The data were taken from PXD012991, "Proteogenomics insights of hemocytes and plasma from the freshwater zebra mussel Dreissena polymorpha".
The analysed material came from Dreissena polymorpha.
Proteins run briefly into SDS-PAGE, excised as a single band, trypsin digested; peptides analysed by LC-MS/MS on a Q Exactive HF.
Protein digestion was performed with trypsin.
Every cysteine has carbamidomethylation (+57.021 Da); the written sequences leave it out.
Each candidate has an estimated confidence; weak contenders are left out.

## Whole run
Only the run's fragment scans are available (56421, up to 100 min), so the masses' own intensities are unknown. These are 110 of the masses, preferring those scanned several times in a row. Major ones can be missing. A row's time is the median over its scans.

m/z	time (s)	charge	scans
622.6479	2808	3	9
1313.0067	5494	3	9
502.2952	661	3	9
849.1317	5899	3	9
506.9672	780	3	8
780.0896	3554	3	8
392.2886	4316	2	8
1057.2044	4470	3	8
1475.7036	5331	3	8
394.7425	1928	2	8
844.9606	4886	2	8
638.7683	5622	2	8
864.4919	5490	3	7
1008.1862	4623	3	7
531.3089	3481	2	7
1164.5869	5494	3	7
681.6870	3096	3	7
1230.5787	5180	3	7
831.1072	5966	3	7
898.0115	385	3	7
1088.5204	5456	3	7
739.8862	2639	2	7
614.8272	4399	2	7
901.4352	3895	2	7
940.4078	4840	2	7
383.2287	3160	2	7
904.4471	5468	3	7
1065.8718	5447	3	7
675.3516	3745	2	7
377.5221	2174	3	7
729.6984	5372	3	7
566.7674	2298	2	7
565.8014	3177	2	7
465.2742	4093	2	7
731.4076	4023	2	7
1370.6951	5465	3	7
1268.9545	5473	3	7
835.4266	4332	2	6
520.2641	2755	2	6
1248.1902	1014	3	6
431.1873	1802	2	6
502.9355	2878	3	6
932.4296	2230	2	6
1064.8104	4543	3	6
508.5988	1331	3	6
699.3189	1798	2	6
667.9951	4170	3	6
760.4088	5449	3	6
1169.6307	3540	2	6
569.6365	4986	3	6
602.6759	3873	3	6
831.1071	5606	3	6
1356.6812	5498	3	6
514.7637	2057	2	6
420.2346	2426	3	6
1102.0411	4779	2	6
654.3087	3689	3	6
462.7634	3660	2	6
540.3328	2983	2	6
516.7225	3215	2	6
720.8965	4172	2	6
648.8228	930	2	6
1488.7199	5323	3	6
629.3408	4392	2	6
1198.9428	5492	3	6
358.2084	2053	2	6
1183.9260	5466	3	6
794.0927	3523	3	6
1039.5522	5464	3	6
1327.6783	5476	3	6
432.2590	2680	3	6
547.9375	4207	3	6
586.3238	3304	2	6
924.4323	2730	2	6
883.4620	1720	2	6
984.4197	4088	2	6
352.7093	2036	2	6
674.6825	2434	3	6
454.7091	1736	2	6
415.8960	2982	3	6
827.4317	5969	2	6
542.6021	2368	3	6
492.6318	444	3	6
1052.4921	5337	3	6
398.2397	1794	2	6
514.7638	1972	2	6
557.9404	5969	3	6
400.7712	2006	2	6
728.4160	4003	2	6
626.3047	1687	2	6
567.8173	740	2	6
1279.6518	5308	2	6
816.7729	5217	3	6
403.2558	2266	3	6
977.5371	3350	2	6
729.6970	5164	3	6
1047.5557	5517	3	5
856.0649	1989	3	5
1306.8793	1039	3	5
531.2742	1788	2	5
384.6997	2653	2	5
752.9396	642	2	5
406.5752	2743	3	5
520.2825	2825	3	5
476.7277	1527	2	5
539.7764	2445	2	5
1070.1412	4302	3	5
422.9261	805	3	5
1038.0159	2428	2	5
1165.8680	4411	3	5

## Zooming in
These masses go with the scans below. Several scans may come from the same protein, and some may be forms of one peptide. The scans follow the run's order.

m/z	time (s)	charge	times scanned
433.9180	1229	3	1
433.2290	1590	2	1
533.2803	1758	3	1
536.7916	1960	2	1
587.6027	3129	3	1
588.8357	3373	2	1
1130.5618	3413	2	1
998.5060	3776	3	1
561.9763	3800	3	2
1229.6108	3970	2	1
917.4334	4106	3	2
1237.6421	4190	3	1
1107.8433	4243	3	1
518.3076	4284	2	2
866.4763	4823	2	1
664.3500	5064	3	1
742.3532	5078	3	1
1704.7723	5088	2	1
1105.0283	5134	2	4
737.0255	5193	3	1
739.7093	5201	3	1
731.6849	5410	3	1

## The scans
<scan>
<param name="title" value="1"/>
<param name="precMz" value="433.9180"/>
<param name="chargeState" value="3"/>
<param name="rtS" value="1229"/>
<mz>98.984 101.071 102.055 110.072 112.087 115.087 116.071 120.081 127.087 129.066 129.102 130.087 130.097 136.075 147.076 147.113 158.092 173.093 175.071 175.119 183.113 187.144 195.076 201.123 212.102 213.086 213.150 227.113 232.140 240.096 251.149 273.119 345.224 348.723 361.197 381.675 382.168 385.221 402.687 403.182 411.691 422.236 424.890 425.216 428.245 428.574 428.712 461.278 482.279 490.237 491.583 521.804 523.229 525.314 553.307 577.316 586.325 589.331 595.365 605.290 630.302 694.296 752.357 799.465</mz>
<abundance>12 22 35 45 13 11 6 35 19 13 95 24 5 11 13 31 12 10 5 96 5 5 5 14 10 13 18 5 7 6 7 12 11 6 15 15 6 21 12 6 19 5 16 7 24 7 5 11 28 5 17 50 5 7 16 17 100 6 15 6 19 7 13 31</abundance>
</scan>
Call: KESRPIETLAR
Match confidence: 0.99
Source protein: Protein HTATIP2 (DPMN_006540, A0A9D4RXK1)
Peak annotations: y1 at 175.119; y5 at 589.331; y7 at 799.465; y9++ at 521.804; y10++ at 586.325; b3++ at 173.093; y1-NH3 at 158.092; y10-H2O++ at 577.316; parent-NH3+++ at 428.245; Imm-E at 102.055; Imm-R-NH3 at 112.087

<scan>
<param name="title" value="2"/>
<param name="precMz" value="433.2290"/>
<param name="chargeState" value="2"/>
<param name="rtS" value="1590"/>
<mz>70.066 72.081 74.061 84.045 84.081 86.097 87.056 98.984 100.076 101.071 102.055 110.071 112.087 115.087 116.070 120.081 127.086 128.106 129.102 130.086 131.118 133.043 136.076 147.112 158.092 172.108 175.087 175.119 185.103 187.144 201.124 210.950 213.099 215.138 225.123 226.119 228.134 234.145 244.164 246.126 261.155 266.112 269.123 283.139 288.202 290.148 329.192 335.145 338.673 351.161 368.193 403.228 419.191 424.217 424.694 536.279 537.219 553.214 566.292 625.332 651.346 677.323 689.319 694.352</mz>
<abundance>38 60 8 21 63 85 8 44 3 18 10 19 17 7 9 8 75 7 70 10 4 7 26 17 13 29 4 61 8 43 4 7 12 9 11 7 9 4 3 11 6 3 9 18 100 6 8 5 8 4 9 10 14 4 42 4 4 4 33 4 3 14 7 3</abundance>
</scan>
Call: unidentified

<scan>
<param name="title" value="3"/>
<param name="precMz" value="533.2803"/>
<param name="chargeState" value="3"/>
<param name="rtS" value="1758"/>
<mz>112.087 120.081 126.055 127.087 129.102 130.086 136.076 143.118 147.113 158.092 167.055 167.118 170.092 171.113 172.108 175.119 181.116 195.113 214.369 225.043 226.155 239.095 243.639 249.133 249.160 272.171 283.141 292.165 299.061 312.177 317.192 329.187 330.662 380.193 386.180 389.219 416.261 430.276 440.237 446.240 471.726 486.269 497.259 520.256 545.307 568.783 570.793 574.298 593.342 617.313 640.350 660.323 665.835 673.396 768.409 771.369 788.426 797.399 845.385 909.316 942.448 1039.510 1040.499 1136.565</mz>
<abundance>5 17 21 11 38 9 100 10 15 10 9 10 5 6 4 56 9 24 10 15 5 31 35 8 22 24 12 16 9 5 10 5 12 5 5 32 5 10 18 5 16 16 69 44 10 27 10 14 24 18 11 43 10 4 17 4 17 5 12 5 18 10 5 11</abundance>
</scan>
Call: VAPPPPPPGQYGGAHR
Match confidence: 0.99
Source protein: B30.2/SPRY domain-containing protein (DPMN_032399, A0A9D4RHX6)
Peak annotations: y1 at 175.119; y2 at 312.177; y4 at 440.237; y5 at 497.259; y5++ at 249.133; y6 at 660.323; y6++ at 330.662; y9 at 942.448; y9++ at 471.726; y10 at 1039.510; y10++ at 520.256; y11 at 1136.565; y11++ at 568.783; y12++ at 617.313; y13++ at 665.835; b2 at 171.113; y1-NH3 at 158.092; y7-NH3++ at 386.180; a2 at 143.118; internal PP-CO at 167.118; internal PP at 195.113; internal PGQ at 283.141; internal PPP at 292.165; internal PPGQ at 380.193; internal PPPP at 389.219; internal PPPPG at 446.240; internal PPPPP at 486.269; internal PPPPGQ at 574.298; Imm-R-NH3 at 112.087; Imm-Y at 136.076

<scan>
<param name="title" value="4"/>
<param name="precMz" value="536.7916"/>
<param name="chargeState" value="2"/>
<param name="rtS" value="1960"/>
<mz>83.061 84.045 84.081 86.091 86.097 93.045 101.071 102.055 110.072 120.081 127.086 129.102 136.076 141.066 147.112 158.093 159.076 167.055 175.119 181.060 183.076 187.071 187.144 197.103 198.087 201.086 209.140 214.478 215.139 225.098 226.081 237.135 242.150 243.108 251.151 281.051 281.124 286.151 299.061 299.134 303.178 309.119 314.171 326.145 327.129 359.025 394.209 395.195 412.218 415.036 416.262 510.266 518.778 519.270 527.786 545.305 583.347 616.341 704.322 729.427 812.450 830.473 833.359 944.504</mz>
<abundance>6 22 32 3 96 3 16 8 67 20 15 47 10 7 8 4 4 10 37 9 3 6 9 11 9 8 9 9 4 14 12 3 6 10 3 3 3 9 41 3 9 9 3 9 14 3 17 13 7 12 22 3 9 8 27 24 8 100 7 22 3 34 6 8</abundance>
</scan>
Call: QNTIAEIQR
Match confidence: 0.99
Source protein: EF-hand domain-containing protein (DPMN_179722, A0A9D4IML2)
Peak annotations: y1 at 175.119; y2 at 303.178; y3 at 416.262; y4 at 545.305; y5 at 616.341; y6 at 729.427; y7 at 830.473; b2 at 243.108; y1-NH3 at 158.093; y2-NH3 at 286.151; b2-H2O at 225.098; b2-NH3 at 226.081; b3-H2O at 326.145; b3-NH3 at 327.129; b5-H2O at 510.266; a1 at 101.071; parent-H2O++ at 527.786; internal AE-H2O at 183.076; internal TI-CO at 187.144; internal AE at 201.086; internal TI at 215.139; internal IQ at 242.150; internal IAE at 314.171; Imm-E-H2O at 84.045; Imm-L/I at 86.097; Imm-E at 102.055

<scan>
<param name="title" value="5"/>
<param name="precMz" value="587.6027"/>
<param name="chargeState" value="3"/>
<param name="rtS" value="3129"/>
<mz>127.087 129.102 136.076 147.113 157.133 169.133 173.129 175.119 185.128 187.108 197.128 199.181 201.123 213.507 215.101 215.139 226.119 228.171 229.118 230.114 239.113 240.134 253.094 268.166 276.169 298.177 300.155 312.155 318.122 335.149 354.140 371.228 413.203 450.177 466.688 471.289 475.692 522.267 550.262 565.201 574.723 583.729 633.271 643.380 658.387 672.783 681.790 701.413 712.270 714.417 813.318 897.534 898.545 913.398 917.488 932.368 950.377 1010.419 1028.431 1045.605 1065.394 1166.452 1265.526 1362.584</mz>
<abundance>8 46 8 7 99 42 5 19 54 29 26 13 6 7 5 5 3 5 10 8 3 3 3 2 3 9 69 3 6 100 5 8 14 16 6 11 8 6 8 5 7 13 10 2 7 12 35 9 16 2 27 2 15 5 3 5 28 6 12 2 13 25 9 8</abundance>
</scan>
Call: ALDVPVTDHTFDDCR
Match confidence: 0.99
Source protein: EF-hand domain-containing protein (DPMN_179722, A0A9D4IML2)
Peak annotations: y1 at 175.119; y2 at 335.149; y3 at 450.177; y4 at 565.201; y5 at 712.270; y6 at 813.318; y7 at 950.377; y7++ at 475.692; y9 at 1166.452; y9++ at 583.729; y10 at 1265.526; y11 at 1362.584; y11++ at 681.790; b2 at 185.128; b3 at 300.155; y2-NH3 at 318.122; y7-H2O at 932.368; y7-H2O++ at 466.688; y9-H2O++ at 574.723; y11-H2O++ at 672.783; a2 at 157.133; internal VP-CO at 169.133; internal VT-CO at 173.129; internal DV-CO at 187.108; internal VP at 197.128; internal VT at 201.123; internal DV at 215.101; internal LD at 229.118; internal HT at 239.113; internal DH at 253.094; internal PVT at 298.177; internal DVP at 312.155; internal TDH at 354.140; internal PVTD at 413.203; internal PVTDH at 550.262

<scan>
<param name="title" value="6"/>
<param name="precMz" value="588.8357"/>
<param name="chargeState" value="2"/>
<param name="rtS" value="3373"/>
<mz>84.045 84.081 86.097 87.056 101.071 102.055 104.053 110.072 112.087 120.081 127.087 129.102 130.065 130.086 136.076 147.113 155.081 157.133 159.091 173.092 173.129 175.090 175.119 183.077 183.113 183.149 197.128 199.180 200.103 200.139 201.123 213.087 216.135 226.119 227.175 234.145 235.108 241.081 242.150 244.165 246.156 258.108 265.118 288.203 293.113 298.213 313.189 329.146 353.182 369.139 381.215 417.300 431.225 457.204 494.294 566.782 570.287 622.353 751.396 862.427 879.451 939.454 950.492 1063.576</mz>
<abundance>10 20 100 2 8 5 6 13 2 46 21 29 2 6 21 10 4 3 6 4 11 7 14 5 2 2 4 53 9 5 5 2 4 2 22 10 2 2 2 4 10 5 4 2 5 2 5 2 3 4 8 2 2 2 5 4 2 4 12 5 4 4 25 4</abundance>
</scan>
Call: LLAQEQLFSK
Match confidence: 0.99
Source protein: Protein HTATIP2 (DPMN_006540, A0A9D4RXK1)
Peak annotations: y1 at 147.113; y2 at 234.145; y3 at 381.215; y4 at 494.294; y5 at 622.353; y6 at 751.396; y7 at 879.451; y8 at 950.492; y9 at 1063.576; b2 at 227.175; b3 at 298.213; y1-H2O at 129.102; y1-NH3 at 130.086; y2-H2O at 216.135; y7-NH3 at 862.427; y7-H2O++ at 431.225; a2 at 199.180; internal AQ at 200.103; internal FS at 235.108; internal QL at 242.150; internal QE at 258.108; internal LAQ at 313.189; internal AQE at 329.146; internal AQEQ at 457.204; Imm-E-H2O at 84.045; Imm-K-NH3 at 84.081; Imm-L/I at 86.097; Imm-Q at 101.071; Imm-E at 102.055; Imm-F at 120.081

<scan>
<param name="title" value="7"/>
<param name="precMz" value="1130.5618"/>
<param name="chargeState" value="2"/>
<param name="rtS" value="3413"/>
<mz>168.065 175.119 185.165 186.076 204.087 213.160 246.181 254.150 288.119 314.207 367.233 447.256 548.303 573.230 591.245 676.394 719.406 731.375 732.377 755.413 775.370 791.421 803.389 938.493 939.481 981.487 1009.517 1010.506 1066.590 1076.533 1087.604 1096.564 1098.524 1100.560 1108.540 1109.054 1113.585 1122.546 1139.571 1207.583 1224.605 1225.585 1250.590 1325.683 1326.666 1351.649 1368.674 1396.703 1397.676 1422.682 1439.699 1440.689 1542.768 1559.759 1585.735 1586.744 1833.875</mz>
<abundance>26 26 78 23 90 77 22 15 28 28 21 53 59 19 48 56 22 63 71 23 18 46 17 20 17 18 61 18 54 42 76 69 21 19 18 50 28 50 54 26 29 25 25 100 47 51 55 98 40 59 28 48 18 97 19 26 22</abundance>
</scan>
Call: unidentified

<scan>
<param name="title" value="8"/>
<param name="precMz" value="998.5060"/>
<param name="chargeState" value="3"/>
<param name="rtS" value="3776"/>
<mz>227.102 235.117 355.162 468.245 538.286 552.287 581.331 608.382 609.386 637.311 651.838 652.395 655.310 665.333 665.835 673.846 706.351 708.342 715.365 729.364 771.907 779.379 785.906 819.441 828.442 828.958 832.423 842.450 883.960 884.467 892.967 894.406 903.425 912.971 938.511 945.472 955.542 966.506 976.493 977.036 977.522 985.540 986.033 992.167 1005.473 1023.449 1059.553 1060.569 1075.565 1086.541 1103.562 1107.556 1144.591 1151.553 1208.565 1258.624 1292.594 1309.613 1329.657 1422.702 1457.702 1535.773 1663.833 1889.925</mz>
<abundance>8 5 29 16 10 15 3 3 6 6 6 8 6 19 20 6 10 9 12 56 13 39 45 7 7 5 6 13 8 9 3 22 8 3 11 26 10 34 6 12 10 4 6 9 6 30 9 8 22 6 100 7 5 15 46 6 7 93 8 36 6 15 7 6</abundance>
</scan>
Call: TGIYRDLFHPEQLITGKEDAANNYAR as its M+1 isotope
Match confidence: 0.90
Source protein: Tubulin alpha chain (DPMN_058801, A0A9D4C2S2)
Peak annotations: y5 at 637.311; y6 at 708.342; y7 at 779.379; y8 at 894.406; y9 at 1023.449; y10 at 1151.553; y11 at 1208.565; y12 at 1309.613; y12++ at 655.310; y13 at 1422.702; y14 at 1535.773; y15 at 1663.833; y15++ at 832.423; y17 at 1889.925; y17++ at 945.472; b6 at 706.351; b7 at 819.441; b8 at 966.506; b9 at 1103.562; b9++ at 552.287; b11 at 1329.657; b11++ at 665.333; b12 at 1457.702; b12++ at 729.364; b13++ at 785.906; b14++ at 842.450; b15++ at 892.967; b17++ at 985.540; b19++ at 1107.556; y12-NH3 at 1292.594; b9-NH3 at 1086.541; b15-H2O++ at 883.960; b15-NH3++ at 884.467; b16-NH3++ at 912.971; a8 at 938.511; a9 at 1075.565; parent-H2O+++ at 992.167; internal PE at 227.102; internal HP at 235.117; internal PEQ at 355.162; internal PEQL at 468.245; internal PEQLI at 581.331; b11++ 13C at 665.835; b17++ 13C at 986.033

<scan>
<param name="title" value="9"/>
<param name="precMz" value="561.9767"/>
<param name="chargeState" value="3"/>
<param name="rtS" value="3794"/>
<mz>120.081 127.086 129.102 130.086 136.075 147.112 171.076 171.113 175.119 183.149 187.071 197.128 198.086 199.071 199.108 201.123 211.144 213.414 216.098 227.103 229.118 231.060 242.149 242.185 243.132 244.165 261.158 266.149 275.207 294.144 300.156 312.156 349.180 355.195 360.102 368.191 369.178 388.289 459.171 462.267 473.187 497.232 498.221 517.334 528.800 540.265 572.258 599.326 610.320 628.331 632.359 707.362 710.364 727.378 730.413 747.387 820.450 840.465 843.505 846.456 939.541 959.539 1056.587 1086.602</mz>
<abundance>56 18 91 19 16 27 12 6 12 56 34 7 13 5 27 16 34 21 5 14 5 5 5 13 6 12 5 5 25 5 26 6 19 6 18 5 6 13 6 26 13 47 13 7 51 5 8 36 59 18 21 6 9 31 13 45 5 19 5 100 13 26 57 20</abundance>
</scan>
Call: QSLGELPIVDDELKK
Match confidence: 0.99
Source protein: Coatomer subunit beta (DPMN_050297, A0A9D4HM55)
Peak annotations: y1 at 147.112; y2 at 275.207; y3 at 388.289; y4 at 517.334; y5 at 632.359; y6 at 747.387; y7 at 846.456; y8 at 959.539; y9 at 1056.587; y9++ at 528.800; b2 at 216.098; b6 at 628.331; y1-H2O at 129.102; y1-NH3 at 130.086; b2-H2O at 198.086; b2-NH3 at 199.071; b3-NH3 at 312.156; b4-H2O at 368.191; b4-NH3 at 369.178; b5-H2O at 497.232; b5-NH3 at 498.221; b6-H2O at 610.320; b7-H2O at 707.362; b8-H2O at 820.450; internal LG at 171.113; internal LP-CO at 183.149; internal GE at 187.071; internal SL at 201.123; internal LP at 211.144; internal DD at 231.060; internal LK at 242.185; internal EL at 243.132; internal LGE at 300.156; internal DDE at 360.102; internal VDDE at 459.171; internal DDEL at 473.187; internal PIVDD at 540.265

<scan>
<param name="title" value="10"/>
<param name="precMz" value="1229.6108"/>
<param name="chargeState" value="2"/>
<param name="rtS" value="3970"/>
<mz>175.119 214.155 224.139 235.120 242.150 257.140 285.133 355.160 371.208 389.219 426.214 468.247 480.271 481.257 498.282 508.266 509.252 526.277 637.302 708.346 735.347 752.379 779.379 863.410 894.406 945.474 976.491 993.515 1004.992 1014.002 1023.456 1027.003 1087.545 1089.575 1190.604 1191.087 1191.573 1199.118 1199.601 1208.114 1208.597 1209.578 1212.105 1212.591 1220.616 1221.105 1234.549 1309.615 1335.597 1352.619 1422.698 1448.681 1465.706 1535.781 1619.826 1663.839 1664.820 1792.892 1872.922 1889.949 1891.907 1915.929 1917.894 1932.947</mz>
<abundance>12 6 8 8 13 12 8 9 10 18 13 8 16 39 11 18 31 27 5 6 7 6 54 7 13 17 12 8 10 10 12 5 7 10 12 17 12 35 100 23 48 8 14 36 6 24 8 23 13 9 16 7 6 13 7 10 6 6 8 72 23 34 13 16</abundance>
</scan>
Call: QLFHPEQLITGK[+43.0058]EDAANNYAR
Match confidence: 0.80
Competing matches: something unlisted [0.20]
Source protein: Tubulin alpha chain (DPMN_181465, A0A9D4DCY5), if the peptide is right
Peak annotations: y1 at 175.119; y5 at 637.302; y6 at 708.346; y7 at 779.379; y8 at 894.406; y9 at 1023.456; y12 at 1352.619; y13 at 1465.706; y17 at 1932.947; b2 at 242.150; b3 at 389.219; b4 at 526.277; b6 at 752.379; b8 at 993.515; y11-NH3 at 1234.549; y12-NH3 at 1335.597; y13-NH3 at 1448.681; y17-NH3 at 1915.929; b2-H2O at 224.139; b3-H2O at 371.208; b4-H2O at 508.266; b4-NH3 at 509.252; b6-NH3 at 735.347; b7-NH3 at 863.410; b8-NH3 at 976.491; b9-NH3 at 1089.575; a2 at 214.155; a4 at 498.282; parent-H2O++ at 1220.616; parent-NH3++ at 1221.105; internal PEQ at 355.160; internal PEQL at 468.247

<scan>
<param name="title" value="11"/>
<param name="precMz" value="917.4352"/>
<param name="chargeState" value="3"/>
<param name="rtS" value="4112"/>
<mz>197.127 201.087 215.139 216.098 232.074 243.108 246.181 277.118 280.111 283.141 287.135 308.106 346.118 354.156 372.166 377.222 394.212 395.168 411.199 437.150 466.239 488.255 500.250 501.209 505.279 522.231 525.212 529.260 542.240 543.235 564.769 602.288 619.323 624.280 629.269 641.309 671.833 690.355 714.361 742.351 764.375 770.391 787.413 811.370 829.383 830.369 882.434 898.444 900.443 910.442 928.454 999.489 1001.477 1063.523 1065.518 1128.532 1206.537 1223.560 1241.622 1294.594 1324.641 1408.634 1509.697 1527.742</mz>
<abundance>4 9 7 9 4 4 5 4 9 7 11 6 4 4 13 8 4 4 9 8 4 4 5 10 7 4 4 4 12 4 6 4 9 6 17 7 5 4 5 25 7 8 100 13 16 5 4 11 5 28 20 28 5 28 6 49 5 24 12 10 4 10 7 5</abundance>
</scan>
Call: AYHEQLSVAEITNACFEPANQMVK
Match confidence: 0.99
Source protein: Tubulin alpha chain (DPMN_181465, A0A9D4DCY5)
Peak annotations: y2 at 246.181; y3 at 377.222; y4 at 505.279; y5 at 619.323; y6 at 690.355; y7 at 787.413; y7++ at 394.212; y9 at 1063.523; y10 at 1223.560; y11 at 1294.594; y12 at 1408.634; b3 at 372.166; b4 at 501.209; b5 at 629.269; b6 at 742.351; b7 at 829.383; b8 at 928.454; b9 at 999.489; b9++ at 500.250; b10 at 1128.532; b10++ at 564.769; b11 at 1241.622; b12++ at 671.833; b14 at 1527.742; b14++ at 764.375; y4-NH3 at 488.255; y7-NH3 at 770.391; y8-H2O at 898.444; y10-NH3 at 1206.537; b3-H2O at 354.156; b7-H2O at 811.370; b8-H2O at 910.442; a6 at 714.361; internal IT-H2O at 197.127; internal AE at 201.087; internal IT at 215.139; internal TN at 216.098; internal AC at 232.074; internal NQ at 243.108; internal FE at 277.118; internal CF-CO at 280.111; internal PAN at 283.141; internal TNA at 287.135; internal CF at 308.106; internal NAC at 346.118; internal HEQ at 395.168; internal PANQ at 411.199; internal CFE at 437.150; internal PANQM at 542.240; internal PANQMV at 641.309

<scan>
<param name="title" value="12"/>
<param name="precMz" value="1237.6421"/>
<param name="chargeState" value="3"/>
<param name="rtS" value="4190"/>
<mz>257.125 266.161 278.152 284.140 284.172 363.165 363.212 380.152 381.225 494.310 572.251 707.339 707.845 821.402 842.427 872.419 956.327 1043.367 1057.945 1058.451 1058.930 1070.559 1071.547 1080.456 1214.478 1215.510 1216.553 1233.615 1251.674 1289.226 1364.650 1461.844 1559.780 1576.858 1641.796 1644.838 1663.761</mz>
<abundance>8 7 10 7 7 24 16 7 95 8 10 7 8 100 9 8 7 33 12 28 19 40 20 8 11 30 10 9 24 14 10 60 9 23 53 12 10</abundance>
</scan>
Call: none found

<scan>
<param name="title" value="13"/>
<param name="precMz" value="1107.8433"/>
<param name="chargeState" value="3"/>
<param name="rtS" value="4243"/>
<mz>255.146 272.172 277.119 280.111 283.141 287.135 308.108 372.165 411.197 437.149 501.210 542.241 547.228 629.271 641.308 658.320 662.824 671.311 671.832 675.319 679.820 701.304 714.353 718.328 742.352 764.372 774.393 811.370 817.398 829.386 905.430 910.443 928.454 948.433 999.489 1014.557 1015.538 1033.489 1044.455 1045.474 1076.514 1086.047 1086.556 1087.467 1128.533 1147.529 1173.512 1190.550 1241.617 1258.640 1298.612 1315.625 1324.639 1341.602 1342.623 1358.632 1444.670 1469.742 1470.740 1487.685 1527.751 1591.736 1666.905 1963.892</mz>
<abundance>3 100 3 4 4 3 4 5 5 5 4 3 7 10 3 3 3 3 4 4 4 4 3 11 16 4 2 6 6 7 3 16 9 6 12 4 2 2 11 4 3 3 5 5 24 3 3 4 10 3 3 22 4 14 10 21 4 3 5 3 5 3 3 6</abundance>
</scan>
Compared with scan 11, the neutral mass is about 571.22 Da heavier. Shared peaks include that scan's b7, b8, b9, b10, b11, b12++, b14 and b14++. Shifted by that mass, divided by the ion's charge: that scan's y2 to 817.398 (y6 here), y3 to 948.433 (y7 here), y5 to 1190.550 (y9 here), y7 to 1358.632 (y11 here), y7++ to 679.820 (y11++ here).
Call: AYHEQLSVAEITNACFEPANQMVK[+43.0058]CDPR
Match confidence: 0.90
Source protein: Tubulin alpha chain (DPMN_181465, A0A9D4DCY5)
Peak annotations: y2 at 272.172; y4 at 547.228; y5 at 718.328; y6 at 817.398; y7 at 948.433; y9 at 1190.550; y11 at 1358.632; y11++ at 679.820; y12 at 1487.685; b3 at 372.165; b4 at 501.210; b5 at 629.271; b6 at 742.352; b7 at 829.386; b8 at 928.454; b9 at 999.489; b10 at 1128.533; b11 at 1241.617; b12++ at 671.832; b14 at 1527.751; b14++ at 764.372; b17 at 1963.892; y2-NH3 at 255.146; y5-NH3 at 701.304; y9-NH3 at 1173.512; y11-NH3 at 1341.602; y11-NH3++ at 671.311; b7-H2O at 811.370; b8-H2O at 910.443; b12-H2O at 1324.639; b12-H2O++ at 662.824; a6 at 714.353; internal FE at 277.119; internal CF-CO at 280.111; internal PAN at 283.141; internal TNA at 287.135; internal CF at 308.108; internal PANQ at 411.197; internal CFE at 437.149; internal PANQM at 542.241; internal PANQMV at 641.308

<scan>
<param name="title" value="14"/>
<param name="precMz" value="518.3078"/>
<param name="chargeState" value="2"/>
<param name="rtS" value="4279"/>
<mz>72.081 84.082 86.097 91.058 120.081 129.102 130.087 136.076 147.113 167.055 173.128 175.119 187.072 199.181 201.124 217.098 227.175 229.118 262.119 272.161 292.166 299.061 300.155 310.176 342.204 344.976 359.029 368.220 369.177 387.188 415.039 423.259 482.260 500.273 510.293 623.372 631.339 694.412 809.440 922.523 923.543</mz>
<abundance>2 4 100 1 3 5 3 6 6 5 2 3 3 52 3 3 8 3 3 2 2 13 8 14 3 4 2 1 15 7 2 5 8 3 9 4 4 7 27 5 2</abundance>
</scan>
Call: LLDVFSTIK
Match confidence: 0.95
Source protein: Coatomer subunit beta (DPMN_050297, A0A9D4HM55)
Peak annotations: y1 at 147.113; y6 at 694.412; y7 at 809.440; y8 at 922.523; b2 at 227.175; b3 at 342.204; y1-H2O at 129.102; y1-NH3 at 130.087; b4-H2O at 423.259; a2 at 199.181; internal LD-CO at 201.124; internal LD at 229.118; Imm-V at 72.081; Imm-K-NH3 at 84.082; Imm-L/I at 86.097; Imm-F at 120.081

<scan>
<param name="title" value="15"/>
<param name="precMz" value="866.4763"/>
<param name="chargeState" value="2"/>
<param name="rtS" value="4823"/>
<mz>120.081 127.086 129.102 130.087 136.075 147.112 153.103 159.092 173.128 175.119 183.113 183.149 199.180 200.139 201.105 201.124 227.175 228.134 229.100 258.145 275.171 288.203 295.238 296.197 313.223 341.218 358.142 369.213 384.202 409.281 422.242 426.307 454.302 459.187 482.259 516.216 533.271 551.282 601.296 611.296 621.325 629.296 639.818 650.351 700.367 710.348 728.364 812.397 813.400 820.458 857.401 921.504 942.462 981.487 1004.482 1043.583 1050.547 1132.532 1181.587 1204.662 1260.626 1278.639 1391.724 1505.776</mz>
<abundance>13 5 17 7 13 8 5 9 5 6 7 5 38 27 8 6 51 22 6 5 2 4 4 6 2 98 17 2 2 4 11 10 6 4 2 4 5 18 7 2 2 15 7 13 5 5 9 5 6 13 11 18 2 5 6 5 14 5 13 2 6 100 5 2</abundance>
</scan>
Call: LLNLPMETGLVEFQK
Match confidence: 0.90
Source protein: EF-hand domain-containing protein (DPMN_179722, A0A9D4IML2)
Peak annotations: y1 at 147.112; y2 at 275.171; y3 at 422.242; y4 at 551.282; y5 at 650.351; y7 at 820.458; y8 at 921.504; y9 at 1050.547; y10 at 1181.587; y11 at 1278.639; y11++ at 639.818; y12 at 1391.724; y13 at 1505.776; b2 at 227.175; b3 at 341.218; b4 at 454.302; y1-H2O at 129.102; y1-NH3 at 130.087; y2-NH3 at 258.145; y4-H2O at 533.271; y11-H2O at 1260.626; a2 at 199.180; a3 at 313.223; a4 at 426.307; internal LN-CO at 200.139; internal PM-CO at 201.105; internal LN at 228.134; internal PM at 229.100; internal PME at 358.142; internal PMET at 459.187; internal PMETG at 516.216; internal PMETGL at 629.296; Imm-F at 120.081

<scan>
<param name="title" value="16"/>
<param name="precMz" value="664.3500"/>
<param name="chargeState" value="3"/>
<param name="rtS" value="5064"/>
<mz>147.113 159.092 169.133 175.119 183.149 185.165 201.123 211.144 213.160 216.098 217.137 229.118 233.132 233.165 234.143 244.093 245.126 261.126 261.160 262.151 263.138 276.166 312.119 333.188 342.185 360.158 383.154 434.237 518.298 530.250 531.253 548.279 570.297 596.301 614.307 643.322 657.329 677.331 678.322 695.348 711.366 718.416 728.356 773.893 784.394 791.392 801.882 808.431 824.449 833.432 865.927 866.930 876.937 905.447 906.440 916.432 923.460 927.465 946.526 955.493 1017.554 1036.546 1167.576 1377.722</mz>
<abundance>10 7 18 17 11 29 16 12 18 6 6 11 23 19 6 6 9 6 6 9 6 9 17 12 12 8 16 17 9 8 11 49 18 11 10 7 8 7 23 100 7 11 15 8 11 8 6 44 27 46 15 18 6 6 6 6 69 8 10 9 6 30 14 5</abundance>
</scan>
Call: VLADQSPLMLDIFNTASR
Match confidence: 0.99
Source protein: Coatomer subunit beta (DPMN_050297, A0A9D4HM55)
Peak annotations: y1 at 175.119; y2 at 262.151; y3 at 333.188; y4 at 434.237; y5 at 548.279; y6 at 695.348; y7 at 808.431; y8 at 923.460; y9 at 1036.546; y10 at 1167.576; y12 at 1377.722; b2 at 213.160; b7 at 711.366; b8 at 824.449; b9 at 955.493; y2-NH3 at 245.126; y5-NH3 at 531.253; y6-H2O at 677.331; y6-NH3 at 678.322; y8-H2O at 905.447; y8-NH3 at 906.440; b6-H2O at 596.301; a2 at 185.165; internal PL-CO at 183.149; internal LD-CO at 201.123; internal PL at 211.144; internal QS at 216.098; internal LD at 229.118; internal IF-CO at 233.165; internal DQ at 244.093; internal IF at 261.160; internal PLM at 342.185; internal MLD at 360.158; internal PLMLD at 570.297

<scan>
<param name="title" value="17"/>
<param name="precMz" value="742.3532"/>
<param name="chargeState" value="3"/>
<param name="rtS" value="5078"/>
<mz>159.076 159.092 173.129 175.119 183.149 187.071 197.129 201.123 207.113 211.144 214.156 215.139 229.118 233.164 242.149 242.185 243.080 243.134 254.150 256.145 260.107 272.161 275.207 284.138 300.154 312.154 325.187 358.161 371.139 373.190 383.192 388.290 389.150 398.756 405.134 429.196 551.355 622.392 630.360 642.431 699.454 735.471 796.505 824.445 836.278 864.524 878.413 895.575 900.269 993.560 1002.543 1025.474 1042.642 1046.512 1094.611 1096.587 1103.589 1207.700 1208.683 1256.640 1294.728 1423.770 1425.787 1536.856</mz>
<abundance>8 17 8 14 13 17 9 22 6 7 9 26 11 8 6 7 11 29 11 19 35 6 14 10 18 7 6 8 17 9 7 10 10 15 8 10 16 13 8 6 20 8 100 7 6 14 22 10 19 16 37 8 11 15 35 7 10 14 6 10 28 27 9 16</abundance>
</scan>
Call: VGECM[+15.9949]CM[+15.9949]PWFVPGGLLALR
Match confidence: 0.90
Source protein: Cornifelin (DPMN_054661, A0A9D4CPW3)
Peak annotations: y1 at 175.119; y6 at 642.431; y7 at 699.454; y8 at 796.505; y8++ at 398.756; y9 at 895.575; y10 at 1042.642; b7 at 900.269; b7-CH4SO at 836.278; internal VPG at 254.150; internal PGGL at 325.187; Imm-W at 159.092

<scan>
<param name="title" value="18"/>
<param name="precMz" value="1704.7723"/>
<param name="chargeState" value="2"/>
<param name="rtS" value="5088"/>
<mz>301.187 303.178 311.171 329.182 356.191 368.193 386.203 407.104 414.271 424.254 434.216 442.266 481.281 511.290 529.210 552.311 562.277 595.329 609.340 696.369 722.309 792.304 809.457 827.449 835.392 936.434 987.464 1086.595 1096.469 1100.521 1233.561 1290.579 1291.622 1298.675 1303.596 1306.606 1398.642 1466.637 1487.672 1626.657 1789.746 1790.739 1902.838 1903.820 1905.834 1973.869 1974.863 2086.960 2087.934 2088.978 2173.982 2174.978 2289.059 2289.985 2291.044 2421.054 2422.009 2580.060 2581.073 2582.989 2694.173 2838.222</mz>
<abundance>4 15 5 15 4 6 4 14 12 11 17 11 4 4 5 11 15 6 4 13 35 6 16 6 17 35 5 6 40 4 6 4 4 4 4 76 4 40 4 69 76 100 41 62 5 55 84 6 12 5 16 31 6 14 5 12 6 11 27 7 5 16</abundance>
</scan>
Call: TLGGIQGSICMDSIALYCCPLCTLCQMQR as its M+2 isotope
Match confidence: 0.99
Source protein: Cornifelin (DPMN_054661, A0A9D4CPW3)
Peak annotations: y2 at 303.178; y3 at 434.216; y4 at 562.277; y5 at 722.309; y6 at 835.392; y7 at 936.434; y8 at 1096.469; y10 at 1306.606; y11 at 1466.637; y12 at 1626.657; y13 at 1789.746; y14 at 1902.838; y15 at 1973.869; y16 at 2086.960; y17 at 2173.982; y20 at 2580.060; b4 at 329.182; b5 at 442.266; b9 at 827.449; b12 at 1233.561; b4-H2O at 311.171; b5-H2O at 424.254; b6-H2O at 552.311; b7-H2O at 609.340; b8-H2O at 696.369; b9-H2O at 809.457; b11-H2O at 1100.521; b15-NH3 at 1487.672; a4 at 301.187; a5 at 414.271; internal GGIQ at 356.191; internal IQGS at 386.203; internal CMD at 407.104; y13 13C at 1790.739; y15 13C at 1974.863; y17 13C at 2174.978; y20 13C at 2581.073

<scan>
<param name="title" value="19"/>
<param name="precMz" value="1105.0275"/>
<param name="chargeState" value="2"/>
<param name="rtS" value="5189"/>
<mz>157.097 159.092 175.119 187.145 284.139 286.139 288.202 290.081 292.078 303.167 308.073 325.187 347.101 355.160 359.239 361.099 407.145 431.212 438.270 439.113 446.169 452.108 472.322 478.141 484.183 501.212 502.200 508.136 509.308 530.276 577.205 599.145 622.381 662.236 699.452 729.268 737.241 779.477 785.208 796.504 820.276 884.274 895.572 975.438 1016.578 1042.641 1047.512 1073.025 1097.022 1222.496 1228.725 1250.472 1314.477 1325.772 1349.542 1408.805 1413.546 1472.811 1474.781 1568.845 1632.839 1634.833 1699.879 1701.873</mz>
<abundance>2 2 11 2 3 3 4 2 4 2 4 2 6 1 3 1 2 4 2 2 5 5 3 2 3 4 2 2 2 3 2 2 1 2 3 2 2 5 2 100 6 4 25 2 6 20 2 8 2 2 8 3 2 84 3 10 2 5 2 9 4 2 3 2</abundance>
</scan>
Compared with scan 17, the neutral mass is about 16.00 Da lighter. Shared peaks include scan 17's y1, y7, y8, y9 and y10. Shifted by that mass: scan 17's b7 to 884.274.
Call: VGECMCM[+15.9949]PWFVPGGLLALR
Match confidence: 0.99
Source protein: Cornifelin (DPMN_054661, A0A9D4CPW3)
Peak annotations: y1 at 175.119; y2 at 288.202; y3 at 359.239; y4 at 472.322; y7 at 699.452; y8 at 796.504; y9 at 895.572; y10 at 1042.641; y11 at 1228.725; y12 at 1325.772; y13 at 1472.811; y14 at 1632.839; b2 at 157.097; b3 at 286.139; b4 at 446.169; b5 at 577.205; b6 at 737.241; b7 at 884.274; b10 at 1314.477; b11 at 1413.546; y8-NH3 at 779.477; y13-CH4SO at 1408.805; y14-CH4SO at 1568.845; y15-CH4SO at 1699.879; b7-CH4SO at 820.276; b10-CH4SO at 1250.472; b11-CH4SO at 1349.542; parent-CH4SO++ at 1073.025; internal PW at 284.139; internal EC at 290.081; internal CM at 292.078; internal CM[+15.9949] at 308.073; internal PGGL at 325.187; internal GEC at 347.101; internal PGGLL at 438.270; internal MCM[+15.9949] at 439.113; internal CMC at 452.108; internal GECM at 478.141; internal PGGLLA at 509.308; internal PWFV at 530.276; internal CMCM[+15.9949] at 599.145; Imm-W at 159.092

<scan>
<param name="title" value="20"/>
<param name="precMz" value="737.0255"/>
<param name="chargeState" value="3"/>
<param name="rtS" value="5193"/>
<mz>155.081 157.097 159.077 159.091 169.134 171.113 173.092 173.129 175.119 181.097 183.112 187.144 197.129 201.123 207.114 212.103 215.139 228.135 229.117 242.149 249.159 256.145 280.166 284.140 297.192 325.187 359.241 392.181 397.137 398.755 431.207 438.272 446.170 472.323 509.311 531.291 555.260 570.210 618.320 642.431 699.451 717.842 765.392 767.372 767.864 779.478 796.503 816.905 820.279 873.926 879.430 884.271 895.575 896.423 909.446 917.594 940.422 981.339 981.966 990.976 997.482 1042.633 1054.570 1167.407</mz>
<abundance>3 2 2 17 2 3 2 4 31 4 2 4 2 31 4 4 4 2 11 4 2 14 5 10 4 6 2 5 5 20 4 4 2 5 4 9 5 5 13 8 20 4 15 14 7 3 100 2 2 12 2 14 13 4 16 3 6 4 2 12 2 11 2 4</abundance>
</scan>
The same neutral mass as scan 19, in a different charge state and at about the same time. Shared peaks include that scan's b7, y1, y3, y4, y7, y8, y9 and y10.
Call: VGECMCM[+15.9949]PWFVPGGLLALR
Match confidence: 0.50
Competing matches: VGECM[+15.9949]CMPWFVPGGLLALR [0.40]
Source protein: Cornifelin (DPMN_054661, A0A9D4CPW3)
Peak annotations (best match): y1 at 175.119; y3 at 359.241; y4 at 472.323; y6 at 642.431; y7 at 699.451; y8 at 796.503; y8++ at 398.755; y9 at 895.575; y10 at 1042.633; b2 at 157.097; b4 at 446.170; b7 at 884.271; b9 at 1167.407; y8-NH3 at 779.478; y15-NH3++ at 873.926; b7-CH4SO at 820.279; internal PG at 155.081; internal VP-CO at 169.134; internal GL at 171.113; internal VP at 197.129; internal PGG at 212.103; internal GGL at 228.135; internal PW-CO at 256.145; internal PW at 284.140; internal PGGL at 325.187; internal PWF at 431.207; internal PGGLL at 438.272; internal PGGLLA at 509.311; Imm-W at 159.091

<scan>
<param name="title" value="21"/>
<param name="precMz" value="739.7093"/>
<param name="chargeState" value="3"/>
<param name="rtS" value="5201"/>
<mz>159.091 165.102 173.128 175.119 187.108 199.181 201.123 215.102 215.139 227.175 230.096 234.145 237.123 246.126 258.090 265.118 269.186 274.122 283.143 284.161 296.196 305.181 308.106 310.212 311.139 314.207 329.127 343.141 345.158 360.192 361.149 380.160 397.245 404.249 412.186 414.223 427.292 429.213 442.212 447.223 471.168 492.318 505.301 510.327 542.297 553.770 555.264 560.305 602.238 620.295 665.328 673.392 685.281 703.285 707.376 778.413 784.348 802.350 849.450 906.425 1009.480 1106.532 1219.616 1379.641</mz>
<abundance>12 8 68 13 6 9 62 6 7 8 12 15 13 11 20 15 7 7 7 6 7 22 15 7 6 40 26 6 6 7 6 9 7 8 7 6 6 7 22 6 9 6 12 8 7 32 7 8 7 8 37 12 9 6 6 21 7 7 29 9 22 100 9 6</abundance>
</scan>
Call: SLLLTYFCLPCAICTVASK
Match confidence: 0.99
Source protein: Cornifelin (DPMN_054661, A0A9D4CPW3)
Peak annotations: y2 at 234.145; y3 at 305.181; y4 at 404.249; y5 at 505.301; y6 at 665.328; y7 at 778.413; y8 at 849.450; y9 at 1009.480; y10 at 1106.532; y10++ at 553.770; y11 at 1219.616; y12 at 1379.641; b2 at 201.123; b3 at 314.207; b4 at 427.292; b3-H2O at 296.196; b5-H2O at 510.327; b6-H2O at 673.392; a2 at 173.128; internal LL-CO at 199.181; internal LT at 215.139; internal LL at 227.175; internal PC-CO at 230.096; internal TY-CO at 237.123; internal CL-CO at 246.126; internal PC at 258.090; internal TY at 265.118; internal CL at 274.122; internal YF-CO at 283.143; internal FC at 308.106; internal YF at 311.139; internal PCA at 329.127; internal CAI at 345.158; internal TYF at 412.186; internal LPCA at 442.212; internal YFC at 471.168; internal PCAIC at 602.238; internal PCAICT at 703.285

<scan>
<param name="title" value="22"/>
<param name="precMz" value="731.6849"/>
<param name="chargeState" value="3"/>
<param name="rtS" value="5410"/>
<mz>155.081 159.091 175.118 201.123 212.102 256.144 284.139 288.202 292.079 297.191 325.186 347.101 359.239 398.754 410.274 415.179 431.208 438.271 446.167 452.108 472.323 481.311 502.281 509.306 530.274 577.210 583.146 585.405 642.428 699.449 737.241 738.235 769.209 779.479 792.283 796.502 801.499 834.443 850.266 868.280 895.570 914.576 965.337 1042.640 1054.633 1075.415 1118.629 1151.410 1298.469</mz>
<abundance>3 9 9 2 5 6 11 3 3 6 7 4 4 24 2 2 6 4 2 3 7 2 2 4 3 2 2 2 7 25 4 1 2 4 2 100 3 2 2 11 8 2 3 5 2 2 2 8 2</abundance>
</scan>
Against scan 19, the neutral mass is about 16.01 Da lighter. Recurring here: scan 19's y1, y2, y3, y4, y7, y8, y9 and y10. Moved by the same mass: scan 19's b7 to 868.280, b10 to 1298.469.
Call: VGECMCMPWFVPGGLLALR
Match confidence: 0.99
Source protein: Cornifelin (DPMN_054661, A0A9D4CPW3)
Peak annotations: y1 at 175.118; y2 at 288.202; y3 at 359.239; y4 at 472.323; y5 at 585.405; y6 at 642.428; y7 at 699.449; y8 at 796.502; y8++ at 398.754; y9 at 895.570; y10 at 1042.640; b4 at 446.167; b5 at 577.210; b6 at 737.241; b7 at 868.280; b8 at 965.337; b9 at 1151.410; b10 at 1298.469; y8-NH3 at 779.479; b7-H2O at 850.266; internal PG at 155.081; internal PGG at 212.102; internal PW-CO at 256.144; internal PW at 284.139; internal CM at 292.079; internal PGGL at 325.186; internal GEC at 347.101; internal MPW at 415.179; internal PWF at 431.208; internal PGGLL at 438.271; internal CMC at 452.108; internal PGGLLA at 509.306; internal PWFV at 530.274; internal CMCM at 583.146; Imm-W at 159.091

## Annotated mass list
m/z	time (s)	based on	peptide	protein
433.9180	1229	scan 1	KESRPIETLAR	Protein HTATIP2 (A0A9D4RXK1)
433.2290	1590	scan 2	unknown	-
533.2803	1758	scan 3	VAPPPPPPGQYGGAHR	B30.2/SPRY domain-containing protein (A0A9D4RHX6)
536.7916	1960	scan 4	QNTIAEIQR	EF-hand domain-containing protein (A0A9D4IML2)
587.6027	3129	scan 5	ALDVPVTDHTFDDCR	EF-hand domain-containing protein (A0A9D4IML2)
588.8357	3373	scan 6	LLAQEQLFSK	Protein HTATIP2 (A0A9D4RXK1)
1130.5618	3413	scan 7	unknown	-
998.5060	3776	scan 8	TGIYRDLFHPEQLITGKEDAANNYAR as its M+1 isotope	Tubulin alpha chain (A0A9D4C2S2)
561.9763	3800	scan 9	QSLGELPIVDDELKK	Coatomer subunit beta (A0A9D4HM55)
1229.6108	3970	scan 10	QLFHPEQLITGK[+43.0058]EDAANNYAR (uncertain)	Tubulin alpha chain (A0A9D4DCY5), if the peptide is right
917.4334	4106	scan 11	AYHEQLSVAEITNACFEPANQMVK	Tubulin alpha chain (A0A9D4DCY5)
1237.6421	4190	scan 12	unknown	-
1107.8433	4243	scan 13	AYHEQLSVAEITNACFEPANQMVK[+43.0058]CDPR	Tubulin alpha chain (A0A9D4DCY5)
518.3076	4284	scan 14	LLDVFSTIK	Coatomer subunit beta (A0A9D4HM55)
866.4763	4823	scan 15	LLNLPMETGLVEFQK	EF-hand domain-containing protein (A0A9D4IML2)
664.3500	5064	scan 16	VLADQSPLMLDIFNTASR	Coatomer subunit beta (A0A9D4HM55)
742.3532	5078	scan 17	VGECM[+15.9949]CM[+15.9949]PWFVPGGLLALR	Cornifelin (A0A9D4CPW3)
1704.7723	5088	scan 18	TLGGIQGSICMDSIALYCCPLCTLCQMQR as its M+2 isotope	Cornifelin (A0A9D4CPW3)
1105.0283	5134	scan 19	VGECMCM[+15.9949]PWFVPGGLLALR	Cornifelin (A0A9D4CPW3)
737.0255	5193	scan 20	VGECMCM[+15.9949]PWFVPGGLLALR (site uncertain)	Cornifelin (A0A9D4CPW3)
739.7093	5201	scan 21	SLLLTYFCLPCAICTVASK	Cornifelin (A0A9D4CPW3)
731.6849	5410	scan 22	VGECMCMPWFVPGGLLALR	Cornifelin (A0A9D4CPW3)

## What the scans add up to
- Scans 1 and 6: 2 peptides of Protein HTATIP2 (DPMN_006540, A0A9D4RXK1). These scans cover residues 79-88 and 217-227 of its 285 residues.
- Scans 4, 5 and 15: 3 peptides of EF-hand domain-containing protein (DPMN_179722, A0A9D4IML2). These scans cover residues 174-182, 291-305 and 312-326 of its 519 residues.
- Scans 9, 14 and 16: 3 peptides of Coatomer subunit beta (DPMN_050297, A0A9D4HM55). These scans cover residues 484-492, 523-537 and 661-678 of its 999 residues.
- Scans 11 and 13: 2 peptides of Tubulin alpha chain (DPMN_181465, A0A9D4DCY5). These scans cover residues 281-308 of its 451 residues. Scan 10 may belong here too.
- Scans 17, 18, 19, 20, 21 and 22: 3 peptides of Cornifelin (DPMN_054661, A0A9D4CPW3). These scans cover residues 69-106 and 111-139 of its 146 residues.